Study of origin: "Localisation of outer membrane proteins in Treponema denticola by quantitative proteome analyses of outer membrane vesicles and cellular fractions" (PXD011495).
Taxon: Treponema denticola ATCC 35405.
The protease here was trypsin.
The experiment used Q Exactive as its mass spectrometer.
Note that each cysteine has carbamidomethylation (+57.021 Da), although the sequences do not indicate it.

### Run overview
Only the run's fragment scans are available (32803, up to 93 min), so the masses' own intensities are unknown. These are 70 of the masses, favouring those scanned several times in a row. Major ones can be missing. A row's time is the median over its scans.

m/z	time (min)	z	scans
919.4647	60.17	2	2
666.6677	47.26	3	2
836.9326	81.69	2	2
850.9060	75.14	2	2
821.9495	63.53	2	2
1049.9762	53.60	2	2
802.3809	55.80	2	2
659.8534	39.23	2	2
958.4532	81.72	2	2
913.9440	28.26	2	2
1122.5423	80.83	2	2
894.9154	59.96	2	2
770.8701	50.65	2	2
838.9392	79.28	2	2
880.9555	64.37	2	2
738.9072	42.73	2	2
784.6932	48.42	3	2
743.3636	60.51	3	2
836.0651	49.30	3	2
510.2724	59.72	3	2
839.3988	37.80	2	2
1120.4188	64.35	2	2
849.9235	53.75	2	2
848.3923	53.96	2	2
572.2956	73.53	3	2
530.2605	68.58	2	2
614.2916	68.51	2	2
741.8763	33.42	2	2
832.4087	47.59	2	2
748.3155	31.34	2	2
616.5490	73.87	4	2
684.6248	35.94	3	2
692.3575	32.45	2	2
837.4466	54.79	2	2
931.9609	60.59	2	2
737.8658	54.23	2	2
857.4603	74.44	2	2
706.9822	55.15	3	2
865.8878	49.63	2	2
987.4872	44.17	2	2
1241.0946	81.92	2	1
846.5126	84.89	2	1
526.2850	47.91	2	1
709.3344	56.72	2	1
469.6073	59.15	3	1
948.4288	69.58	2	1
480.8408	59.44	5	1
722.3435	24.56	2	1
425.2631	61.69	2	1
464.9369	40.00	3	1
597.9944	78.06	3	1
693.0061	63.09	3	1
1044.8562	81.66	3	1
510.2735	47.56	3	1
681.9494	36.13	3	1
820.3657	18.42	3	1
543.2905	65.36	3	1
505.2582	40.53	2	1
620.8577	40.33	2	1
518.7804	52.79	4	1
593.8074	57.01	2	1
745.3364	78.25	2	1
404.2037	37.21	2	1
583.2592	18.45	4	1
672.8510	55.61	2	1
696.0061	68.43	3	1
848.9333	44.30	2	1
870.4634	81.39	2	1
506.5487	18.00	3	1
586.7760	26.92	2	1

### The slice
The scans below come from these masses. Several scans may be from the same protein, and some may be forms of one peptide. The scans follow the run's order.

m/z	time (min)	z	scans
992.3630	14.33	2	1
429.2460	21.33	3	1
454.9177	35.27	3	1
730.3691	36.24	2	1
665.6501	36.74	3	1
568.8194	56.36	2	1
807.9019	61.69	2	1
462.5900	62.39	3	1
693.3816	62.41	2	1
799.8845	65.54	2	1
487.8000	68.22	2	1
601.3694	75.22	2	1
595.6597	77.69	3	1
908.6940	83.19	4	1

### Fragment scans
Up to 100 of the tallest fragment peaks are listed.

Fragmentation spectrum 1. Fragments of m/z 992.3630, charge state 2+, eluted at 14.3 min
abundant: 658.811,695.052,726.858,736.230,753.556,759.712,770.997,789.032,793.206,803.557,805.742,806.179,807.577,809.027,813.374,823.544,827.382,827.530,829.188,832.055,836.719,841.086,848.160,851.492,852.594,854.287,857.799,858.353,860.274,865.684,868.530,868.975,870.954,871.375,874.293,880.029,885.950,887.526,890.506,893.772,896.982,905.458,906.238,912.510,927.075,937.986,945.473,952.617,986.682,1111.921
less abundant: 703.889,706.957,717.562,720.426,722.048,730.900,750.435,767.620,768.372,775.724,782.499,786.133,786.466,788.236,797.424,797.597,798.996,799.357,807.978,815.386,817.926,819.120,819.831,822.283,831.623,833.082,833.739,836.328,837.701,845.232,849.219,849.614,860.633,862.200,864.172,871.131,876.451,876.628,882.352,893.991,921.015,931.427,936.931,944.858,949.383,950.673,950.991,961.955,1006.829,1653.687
Rank 1: unidentified

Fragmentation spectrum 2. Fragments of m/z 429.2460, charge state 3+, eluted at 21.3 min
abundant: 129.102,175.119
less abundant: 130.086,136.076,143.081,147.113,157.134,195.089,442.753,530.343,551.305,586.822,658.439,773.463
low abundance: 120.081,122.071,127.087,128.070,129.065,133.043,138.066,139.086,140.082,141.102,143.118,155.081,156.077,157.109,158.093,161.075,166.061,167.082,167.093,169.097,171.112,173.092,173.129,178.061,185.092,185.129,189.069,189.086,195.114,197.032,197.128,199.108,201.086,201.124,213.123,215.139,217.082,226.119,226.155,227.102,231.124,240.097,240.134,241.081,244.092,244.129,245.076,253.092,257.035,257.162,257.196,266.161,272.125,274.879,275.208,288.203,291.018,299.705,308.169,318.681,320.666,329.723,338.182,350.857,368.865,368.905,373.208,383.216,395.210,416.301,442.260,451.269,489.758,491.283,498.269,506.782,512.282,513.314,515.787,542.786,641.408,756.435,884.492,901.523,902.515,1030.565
Rank 1: LAAEQDKNKIR
ID confidence: 99%
Also possible: none close
Protein: Phosphoglycerate mutase family protein (TDE_2605, Q73JH0)
Identified fragments:
ion	m/z
y1	175.12
y2	288.20
y3	416.30
y4	530.34
y5	658.44
y5^2+	329.72
y6	773.46
y7	901.52
y7^2+	451.27
y8	1030.57
y8^2+	515.79
y9^2+	551.31
y10^2+	586.82
b2	185.13
y1-18	157.11
y1-17	158.09
y4-17	513.31
y4-17^2+	257.16
y5-17	641.41
y6-17	756.44
y7-17	884.49
y7-18^2+	442.26
y7-17^2+	442.75
y8-18^2+	506.78
y9-17^2+	542.79
a2	157.13
int. AAE	272.13

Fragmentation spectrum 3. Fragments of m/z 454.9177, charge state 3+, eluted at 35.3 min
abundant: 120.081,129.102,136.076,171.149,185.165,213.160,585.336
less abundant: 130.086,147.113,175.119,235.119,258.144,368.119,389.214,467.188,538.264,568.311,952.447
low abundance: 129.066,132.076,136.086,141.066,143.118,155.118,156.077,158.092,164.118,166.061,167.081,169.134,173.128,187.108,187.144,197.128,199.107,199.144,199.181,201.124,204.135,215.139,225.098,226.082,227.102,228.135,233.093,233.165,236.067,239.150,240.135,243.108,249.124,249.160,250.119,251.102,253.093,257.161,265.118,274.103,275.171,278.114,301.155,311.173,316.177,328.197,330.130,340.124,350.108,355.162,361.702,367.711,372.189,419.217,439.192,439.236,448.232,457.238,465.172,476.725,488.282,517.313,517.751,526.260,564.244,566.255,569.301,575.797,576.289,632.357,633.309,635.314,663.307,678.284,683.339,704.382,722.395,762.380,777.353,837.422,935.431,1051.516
Rank 1: VLVVDDHPVNQK
ID confidence: 99%
Also possible: none close
Protein: histidine kinase (TDE_2502, Q73JV9)
Identified fragments:
ion	m/z
y1	147.11
y2	275.17
y3	389.21
y4	488.28
y5	585.34
y6	722.40
y6^2+	361.70
y7	837.42
y7^2+	419.22
y8	952.45
y8^2+	476.73
y9	1051.52
y9^2+	526.26
y10^2+	575.80
b2	213.16
y1-18	129.10
y1-17	130.09
y2-18	257.16
y2-17	258.14
y3-17	372.19
y5-17	568.31
y8-17	935.43
y9-17^2+	517.75
a2	185.17
int. PVN	311.17
int. VDD	330.13
int. DDH	368.12
int. HPVN	448.23
int. DDHP	465.17
int. VDDH	467.19

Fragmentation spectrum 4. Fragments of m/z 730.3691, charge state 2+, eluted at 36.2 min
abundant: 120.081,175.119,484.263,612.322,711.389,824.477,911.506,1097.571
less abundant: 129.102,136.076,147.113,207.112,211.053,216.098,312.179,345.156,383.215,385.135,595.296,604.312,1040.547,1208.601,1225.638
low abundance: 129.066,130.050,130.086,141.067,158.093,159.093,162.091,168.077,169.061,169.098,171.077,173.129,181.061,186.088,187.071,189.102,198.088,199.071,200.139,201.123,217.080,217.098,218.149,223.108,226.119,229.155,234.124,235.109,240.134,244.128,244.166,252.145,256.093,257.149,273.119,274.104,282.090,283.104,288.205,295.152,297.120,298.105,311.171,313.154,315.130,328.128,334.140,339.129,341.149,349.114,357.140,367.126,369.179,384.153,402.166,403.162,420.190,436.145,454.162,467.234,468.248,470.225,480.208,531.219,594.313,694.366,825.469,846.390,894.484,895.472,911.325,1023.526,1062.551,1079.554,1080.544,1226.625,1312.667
Rank 1: FSQGESLVQTAHR
ID confidence: 99%
Also possible: none close
Protein: Phosphoglycerate mutase family protein (TDE_2605, Q73JH0)
Identified fragments:
ion	m/z
y1	175.12
y2	312.18
y3	383.22
y4	484.26
y5	612.32
y6	711.39
y7	824.48
y8	911.51
y9	1040.55
y10	1097.57
y11	1225.64
y12	1312.67
b2	235.11
b4	420.19
y1-17	158.09
y2-17	295.15
y4-17	467.23
y5-18	594.31
y5-17	595.30
y6-17	694.37
y8-17	894.48
y9-17	1023.53
y10-18	1079.55
y10-17	1080.54
y11-17	1208.60
y11-18^2+	604.31
b2-18	217.10
b3-18	345.16
b4-17	403.16
b5-18	531.22
a2	207.11
int. GE-18	169.06
int. SL-28	173.13
int. QG	186.09
int. GE	187.07
int. SQ-18	198.09
int. SL	201.12
int. SQ	216.10
int. GES-18	256.09
int. SQG	273.12
int. GES	274.10
int. QGE-18	297.12
int. QGE	315.13
imm(F)	120.08

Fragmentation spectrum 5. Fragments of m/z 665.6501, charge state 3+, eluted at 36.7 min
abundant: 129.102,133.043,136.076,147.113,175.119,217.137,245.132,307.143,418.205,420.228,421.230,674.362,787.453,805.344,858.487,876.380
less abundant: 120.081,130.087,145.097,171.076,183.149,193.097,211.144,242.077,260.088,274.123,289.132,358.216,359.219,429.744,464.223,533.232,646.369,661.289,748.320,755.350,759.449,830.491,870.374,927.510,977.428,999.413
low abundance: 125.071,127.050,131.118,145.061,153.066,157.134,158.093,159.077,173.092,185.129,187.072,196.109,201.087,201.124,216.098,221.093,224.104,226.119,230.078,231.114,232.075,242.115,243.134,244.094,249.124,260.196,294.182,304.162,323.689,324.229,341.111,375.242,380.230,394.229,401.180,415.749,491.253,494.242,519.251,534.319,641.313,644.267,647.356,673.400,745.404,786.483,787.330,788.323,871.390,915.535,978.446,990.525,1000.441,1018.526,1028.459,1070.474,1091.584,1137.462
Rank 1: GYSRPIIACTAGSQDNER
ID confidence: 99%
Also possible: none close
Protein: histidine kinase (TDE_2502, Q73JV9)
Identified fragments:
ion	m/z
y1	175.12
y2	304.16
y3	418.21
y4	533.23
y5	661.29
y6	748.32
y7	805.34
y8	876.38
y9	977.43
y10	1137.46
b2	221.09
b4	464.22
b6	674.36
b7	787.45
b7^2+	394.23
b8	858.49
b8^2+	429.74
b9	1018.53
y1-17	158.09
y3-17	401.18
y5-17	644.27
y7-18	787.33
y7-17	788.32
b4-17^2+	224.10
b8-17^2+	421.23
a2	193.10
a6	646.37
a7	759.45
a8	830.49
a9	990.53
int. GS-18	127.05
int. GS	145.06
int. TA-28	145.10
int. IA-28	157.13
int. TA	173.09
int. PI-28	183.15
int. IA	185.13
int. PI	211.14
int. SQ	216.10
int. DN	230.08
int. AC	232.08
int. QD	244.09
int. PII	324.23
imm(C(cam))	133.04
imm(Y)	136.08

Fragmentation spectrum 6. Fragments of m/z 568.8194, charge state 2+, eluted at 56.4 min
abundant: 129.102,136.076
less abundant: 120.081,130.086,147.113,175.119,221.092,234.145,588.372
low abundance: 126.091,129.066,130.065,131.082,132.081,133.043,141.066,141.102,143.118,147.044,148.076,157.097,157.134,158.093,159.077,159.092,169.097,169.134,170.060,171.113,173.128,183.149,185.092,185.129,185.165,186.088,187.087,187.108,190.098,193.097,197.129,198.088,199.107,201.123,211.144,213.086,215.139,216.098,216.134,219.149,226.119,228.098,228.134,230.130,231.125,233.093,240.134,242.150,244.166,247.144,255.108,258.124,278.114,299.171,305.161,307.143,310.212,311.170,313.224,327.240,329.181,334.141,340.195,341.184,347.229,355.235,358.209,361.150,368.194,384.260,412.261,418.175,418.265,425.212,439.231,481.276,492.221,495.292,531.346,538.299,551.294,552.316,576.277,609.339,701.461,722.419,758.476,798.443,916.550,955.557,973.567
Rank 1: YGGTGLGLAISK
ID confidence: 99%
Also possible: none close
Protein: histidine kinase (TDE_2502, Q73JV9)
Identified fragments:
ion	m/z
y1	147.11
y2	234.15
y3	347.23
y4	418.27
y5	531.35
y6	588.37
y7	701.46
y8	758.48
y10	916.55
y11	973.57
b2	221.09
b3	278.11
y1-18	129.10
y1-17	130.09
y2-18	216.13
y11-18	955.56
b4-18	361.15
b5-18	418.18
a2	193.10
int. GT-28	131.08
int. GT-18	141.07
int. GL-28	143.12
int. LA-28	157.13
int. GT	159.08
int. GL	171.11
int. IS-28	173.13
int. LA	185.13
int. GGT-18	198.09
int. IS	201.12
int. GGT	216.10
int. GLG	228.13
int. GLA	242.15
int. GTGL	329.18
int. LGLA	355.24
imm(Y)	136.08

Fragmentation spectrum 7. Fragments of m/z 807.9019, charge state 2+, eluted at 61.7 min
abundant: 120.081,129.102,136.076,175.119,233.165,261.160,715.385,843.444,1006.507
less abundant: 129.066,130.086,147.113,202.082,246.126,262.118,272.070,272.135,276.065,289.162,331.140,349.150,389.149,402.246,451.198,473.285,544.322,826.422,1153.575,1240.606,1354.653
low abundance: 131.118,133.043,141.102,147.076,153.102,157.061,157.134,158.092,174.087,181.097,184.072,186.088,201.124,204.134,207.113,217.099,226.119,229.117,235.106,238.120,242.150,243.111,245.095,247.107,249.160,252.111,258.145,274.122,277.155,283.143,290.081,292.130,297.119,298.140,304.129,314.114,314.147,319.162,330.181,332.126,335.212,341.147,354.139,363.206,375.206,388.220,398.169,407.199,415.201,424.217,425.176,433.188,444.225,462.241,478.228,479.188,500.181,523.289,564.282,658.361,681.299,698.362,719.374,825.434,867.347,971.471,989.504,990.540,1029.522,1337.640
Rank 1: IFNSFYQGNAAINR
ID confidence: 99%
Also possible: none close
Protein: histidine kinase (TDE_2502, Q73JV9)
Identified fragments:
ion	m/z
y1	175.12
y2	289.16
y3	402.25
y4	473.29
y5	544.32
y6	658.36
y7	715.39
y8	843.44
y9	1006.51
y10	1153.58
y11	1240.61
y12	1354.65
b2	261.16
b3	375.21
y1-17	158.09
y2-17	272.14
y7-17	698.36
y8-17	826.42
b4-18	444.23
a2	233.17
int. NS-28	174.09
int. NS-18	184.07
int. QG	186.09
int. NS	202.08
int. SF-28	207.11
int. SF-18	217.10
int. SF	235.11
int. GNA	243.11
int. FN	262.12
int. YQ	292.13
int. GNAA	314.15
int. FNS-18	331.14
int. FNS	349.15
int. SFY	398.17
imm(F)	120.08
imm(Y)	136.08

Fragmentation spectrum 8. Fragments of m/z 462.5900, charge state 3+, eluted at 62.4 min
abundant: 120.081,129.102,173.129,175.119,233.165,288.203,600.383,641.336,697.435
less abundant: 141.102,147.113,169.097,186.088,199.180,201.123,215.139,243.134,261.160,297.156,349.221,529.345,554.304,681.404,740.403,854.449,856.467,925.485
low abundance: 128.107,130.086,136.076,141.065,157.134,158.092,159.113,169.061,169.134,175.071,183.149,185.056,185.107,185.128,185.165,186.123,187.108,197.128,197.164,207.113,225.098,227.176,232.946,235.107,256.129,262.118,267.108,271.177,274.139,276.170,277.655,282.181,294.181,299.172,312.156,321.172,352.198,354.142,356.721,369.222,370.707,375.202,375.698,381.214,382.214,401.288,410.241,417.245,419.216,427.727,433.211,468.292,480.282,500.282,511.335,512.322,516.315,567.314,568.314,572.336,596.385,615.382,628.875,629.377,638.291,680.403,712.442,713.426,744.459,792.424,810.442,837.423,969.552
Rank 1: SLFLANVSHEIR
ID confidence: 99%
Also possible: none close
Protein: histidine kinase (TDE_2502, Q73JV9)
Identified fragments:
ion	m/z
y1	175.12
y2	288.20
y3	417.25
y4	554.30
y4^2+	277.66
y5	641.34
y5^2+	321.17
y6	740.40
y6^2+	370.71
y7	854.45
y7^2+	427.73
y8	925.49
b2	201.12
y1-17	158.09
y2-17	271.18
y7-17	837.42
y7-17^2+	419.22
a2	173.13
int. LA-28	157.13
int. VS-28	159.11
int. VS-18	169.10
int. LA	185.13
int. AN	186.09
int. VS	187.11
int. EI-28	215.14
int. SH	225.10
int. LF-28	233.17
int. EI	243.13
int. LF	261.16
int. HE	267.11
int. LAN	299.17
int. SHE	354.14
imm(F)	120.08

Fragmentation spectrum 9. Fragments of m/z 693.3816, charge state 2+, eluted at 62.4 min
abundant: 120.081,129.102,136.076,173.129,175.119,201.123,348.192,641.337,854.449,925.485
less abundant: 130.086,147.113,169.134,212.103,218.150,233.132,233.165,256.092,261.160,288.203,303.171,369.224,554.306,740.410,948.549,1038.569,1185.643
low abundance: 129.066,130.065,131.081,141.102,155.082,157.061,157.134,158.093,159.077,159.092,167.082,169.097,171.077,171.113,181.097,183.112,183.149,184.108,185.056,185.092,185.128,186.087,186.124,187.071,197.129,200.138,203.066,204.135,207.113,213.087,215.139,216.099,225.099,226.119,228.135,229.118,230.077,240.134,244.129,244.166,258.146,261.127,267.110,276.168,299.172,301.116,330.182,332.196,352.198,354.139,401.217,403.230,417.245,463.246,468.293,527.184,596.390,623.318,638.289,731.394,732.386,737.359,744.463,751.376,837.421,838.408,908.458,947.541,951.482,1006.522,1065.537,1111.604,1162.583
The same neutral mass as scan 8, in a different charge state and at about the same time. The peaks in common include that scan's y1, y2, y3, y4, y5, y6, y7 and y8.
Rank 1: SLFLANVSHEIR
ID confidence: 99%
Also possible: none close
Protein: histidine kinase (TDE_2502, Q73JV9)
Identified fragments:
ion	m/z
y1	175.12
y2	288.20
y3	417.25
y4	554.31
y5	641.34
y6	740.41
y7	854.45
y8	925.49
y8^2+	463.25
y9	1038.57
y10	1185.64
b2	201.12
b3	348.19
y1-17	158.09
y7-17	837.42
y8-17	908.46
b2-18	183.11
b3-18	330.18
a2	173.13
int. LA-28	157.13
int. LA	185.13
int. AN	186.09
int. SH	225.10
int. LF-28	233.17
int. LF	261.16
int. HE	267.11
int. LAN	299.17
int. FLA	332.20
int. SHE	354.14
imm(F)	120.08

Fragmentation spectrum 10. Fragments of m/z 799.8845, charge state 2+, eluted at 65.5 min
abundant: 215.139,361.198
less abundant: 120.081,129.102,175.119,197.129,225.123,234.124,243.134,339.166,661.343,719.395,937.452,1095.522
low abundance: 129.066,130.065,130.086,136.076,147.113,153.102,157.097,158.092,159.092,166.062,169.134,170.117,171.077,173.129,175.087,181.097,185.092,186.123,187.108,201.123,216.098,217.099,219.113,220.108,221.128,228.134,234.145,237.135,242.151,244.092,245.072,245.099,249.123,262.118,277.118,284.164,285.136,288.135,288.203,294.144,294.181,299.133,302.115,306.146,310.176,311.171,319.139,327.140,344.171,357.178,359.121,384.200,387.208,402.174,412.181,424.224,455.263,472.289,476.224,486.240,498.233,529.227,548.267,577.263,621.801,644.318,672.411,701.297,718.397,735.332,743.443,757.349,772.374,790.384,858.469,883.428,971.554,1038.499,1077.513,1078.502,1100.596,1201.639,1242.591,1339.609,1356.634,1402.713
Rank 1: EINFGTFEGKDWR
ID confidence: 99%
Also possible: none close
Protein: Phosphoglycerate mutase family protein (TDE_2605, Q73JH0)
Identified fragments:
ion	m/z
y1	175.12
y2	361.20
y3	476.22
y5	661.34
y6	790.38
y7	937.45
y8	1038.50
y9	1095.52
y9^2+	548.27
y10	1242.59
y10^2+	621.80
y11	1356.63
b2	243.13
b3	357.18
y1-17	158.09
y2-17	344.17
y5-17	644.32
y6-18	772.37
y9-18	1077.51
y9-17	1078.50
y11-17	1339.61
b2-18	225.12
b3-18	339.17
b4-18	486.24
a2	215.14
int. GK	186.12
int. TF-28	221.13
int. IN	228.13
int. NF-28	234.12
int. TF	249.12
int. NF	262.12
int. FE	277.12
int. FGT-18	288.14
int. DW	302.12
int. FGT	306.15
int. NFG	319.14
imm(F)	120.08
imm(W)	159.09

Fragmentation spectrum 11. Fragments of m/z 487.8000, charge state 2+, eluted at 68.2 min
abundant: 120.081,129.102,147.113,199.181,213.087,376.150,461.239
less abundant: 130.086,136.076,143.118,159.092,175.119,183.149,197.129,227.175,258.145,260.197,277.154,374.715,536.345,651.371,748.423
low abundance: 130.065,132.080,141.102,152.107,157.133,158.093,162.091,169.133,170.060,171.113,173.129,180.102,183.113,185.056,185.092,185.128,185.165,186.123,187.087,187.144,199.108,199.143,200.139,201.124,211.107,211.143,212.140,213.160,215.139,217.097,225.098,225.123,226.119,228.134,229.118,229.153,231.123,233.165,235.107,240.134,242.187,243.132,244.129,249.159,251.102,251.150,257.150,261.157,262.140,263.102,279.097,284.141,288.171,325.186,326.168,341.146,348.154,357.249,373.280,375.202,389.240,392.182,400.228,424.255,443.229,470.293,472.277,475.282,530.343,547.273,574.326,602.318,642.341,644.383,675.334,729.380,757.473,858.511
Rank 1: LLPDYLIK
ID confidence: 99%
Also possible: none close
Protein: histidine kinase (TDE_2502, Q73JV9)
Identified fragments:
ion	m/z
y1	147.11
y2	260.20
y3	373.28
y4	536.35
y5	651.37
y6	748.42
y6^2+	374.72
b2	227.18
b5	602.32
y1-18	129.10
y1-17	130.09
y2-18	242.19
a2	199.18
a5	574.33
int. LPD	326.17
int. PDY	376.15
int. DYL	392.18
imm(Y)	136.08

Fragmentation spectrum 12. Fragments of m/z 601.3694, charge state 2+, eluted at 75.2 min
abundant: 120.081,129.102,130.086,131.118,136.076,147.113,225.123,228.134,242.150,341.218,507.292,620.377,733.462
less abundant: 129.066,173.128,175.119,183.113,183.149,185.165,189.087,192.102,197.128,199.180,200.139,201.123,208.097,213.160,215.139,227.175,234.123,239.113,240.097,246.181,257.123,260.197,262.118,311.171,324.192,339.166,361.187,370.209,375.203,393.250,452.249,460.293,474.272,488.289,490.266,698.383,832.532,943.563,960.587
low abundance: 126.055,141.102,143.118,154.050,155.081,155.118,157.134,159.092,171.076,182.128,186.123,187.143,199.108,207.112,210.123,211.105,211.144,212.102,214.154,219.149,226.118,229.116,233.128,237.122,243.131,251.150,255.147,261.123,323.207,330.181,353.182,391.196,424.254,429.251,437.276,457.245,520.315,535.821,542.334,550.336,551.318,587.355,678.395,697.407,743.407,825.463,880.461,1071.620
Rank 1: LQQVLLNFVK
ID confidence: 99%
Also possible: none close
Protein: histidine kinase (TDE_2502, Q73JV9)
Identified fragments:
ion	m/z
y1	147.11
y2	246.18
y3	393.25
y4	507.29
y5	620.38
y6	733.46
y7	832.53
y8	960.59
b2	242.15
b3	370.21
y1-18	129.10
y1-17	130.09
y4-17	490.27
y8-17	943.56
y9-17	1071.62
b2-17	225.12
b3-17	353.18
b4-17	452.25
a2	214.15
int. QVL	341.22
int. NFV	361.19
int. LNF	375.20
int. LNFV	474.27
int. LLNF	488.29
imm(F)	120.08

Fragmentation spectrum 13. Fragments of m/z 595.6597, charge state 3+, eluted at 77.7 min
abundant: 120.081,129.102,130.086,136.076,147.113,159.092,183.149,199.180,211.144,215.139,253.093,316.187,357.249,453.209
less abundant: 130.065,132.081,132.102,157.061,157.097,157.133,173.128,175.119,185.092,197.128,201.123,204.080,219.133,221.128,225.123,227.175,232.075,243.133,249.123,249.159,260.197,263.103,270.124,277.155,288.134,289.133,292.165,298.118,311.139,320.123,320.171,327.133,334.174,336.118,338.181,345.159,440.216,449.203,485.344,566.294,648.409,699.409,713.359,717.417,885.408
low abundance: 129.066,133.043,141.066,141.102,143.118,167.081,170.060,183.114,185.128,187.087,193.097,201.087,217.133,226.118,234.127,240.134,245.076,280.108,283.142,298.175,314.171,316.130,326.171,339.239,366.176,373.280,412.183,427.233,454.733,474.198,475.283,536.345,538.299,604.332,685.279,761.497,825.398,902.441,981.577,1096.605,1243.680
Rank 1: LLEWFDGYLYKPLK
ID confidence: 99%
Also possible: none close
Protein: histidine kinase (TDE_2502, Q73JV9)
Identified fragments:
ion	m/z
y1	147.11
y2	260.20
y3	357.25
y4	485.34
y5	648.41
y6	761.50
y8	981.58
y9	1096.61
y10	1243.68
b2	227.18
y1-18	129.10
y1-17	130.09
y3-18	339.24
a2	199.18
int. FDG	320.12
int. GYL	334.17
int. DGY	336.12
int. YLY	440.22
int. DGYL	449.20
imm(F)	120.08
imm(Y)	136.08
imm(W)	159.09

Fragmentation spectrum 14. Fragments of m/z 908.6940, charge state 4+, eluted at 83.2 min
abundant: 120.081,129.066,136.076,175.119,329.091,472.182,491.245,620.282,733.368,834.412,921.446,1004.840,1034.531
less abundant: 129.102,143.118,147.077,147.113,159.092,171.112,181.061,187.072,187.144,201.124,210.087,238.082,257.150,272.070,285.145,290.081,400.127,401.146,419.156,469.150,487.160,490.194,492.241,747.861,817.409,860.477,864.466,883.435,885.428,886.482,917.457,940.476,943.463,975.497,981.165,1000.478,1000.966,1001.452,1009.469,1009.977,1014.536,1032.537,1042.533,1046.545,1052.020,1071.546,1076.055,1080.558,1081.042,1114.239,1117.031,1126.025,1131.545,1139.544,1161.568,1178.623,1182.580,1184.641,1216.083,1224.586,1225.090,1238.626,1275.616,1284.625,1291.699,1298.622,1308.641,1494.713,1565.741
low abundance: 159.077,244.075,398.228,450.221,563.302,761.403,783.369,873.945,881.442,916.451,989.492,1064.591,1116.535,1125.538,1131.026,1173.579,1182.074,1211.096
Rank 1: none found

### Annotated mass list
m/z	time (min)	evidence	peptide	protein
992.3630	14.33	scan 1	unknown	-
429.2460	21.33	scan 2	LAAEQDKNKIR	Phosphoglycerate mutase family protein (Q73JH0)
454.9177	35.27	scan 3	VLVVDDHPVNQK	histidine kinase (Q73JV9)
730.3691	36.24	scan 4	FSQGESLVQTAHR	Phosphoglycerate mutase family protein (Q73JH0)
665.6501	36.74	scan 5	GYSRPIIACTAGSQDNER	histidine kinase (Q73JV9)
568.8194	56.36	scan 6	YGGTGLGLAISK	histidine kinase (Q73JV9)
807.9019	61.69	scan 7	IFNSFYQGNAAINR	histidine kinase (Q73JV9)
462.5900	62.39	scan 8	SLFLANVSHEIR	histidine kinase (Q73JV9)
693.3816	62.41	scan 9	SLFLANVSHEIR	histidine kinase (Q73JV9)
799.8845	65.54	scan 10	EINFGTFEGKDWR	Phosphoglycerate mutase family protein (Q73JH0)
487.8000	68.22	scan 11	LLPDYLIK	histidine kinase (Q73JV9)
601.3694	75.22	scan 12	LQQVLLNFVK	histidine kinase (Q73JV9)
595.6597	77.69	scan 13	LLEWFDGYLYKPLK	histidine kinase (Q73JV9)
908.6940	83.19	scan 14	unknown	-

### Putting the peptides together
- Scans 2, 4 and 10: 3 peptides of Phosphoglycerate mutase family protein (TDE_2605, Q73JH0). These scans cover residues 42-52, 85-97 and 112-124 of its 180 residues.
- Scans 3, 5, 6, 7, 8, 9, 11, 12 and 13: 8 peptides of histidine kinase (TDE_2502, Q73JV9). These scans cover residues 43-50, 145-156, 260-269, 322-335, 337-348, 493-506, 561-572 and 628-645 of its 676 residues.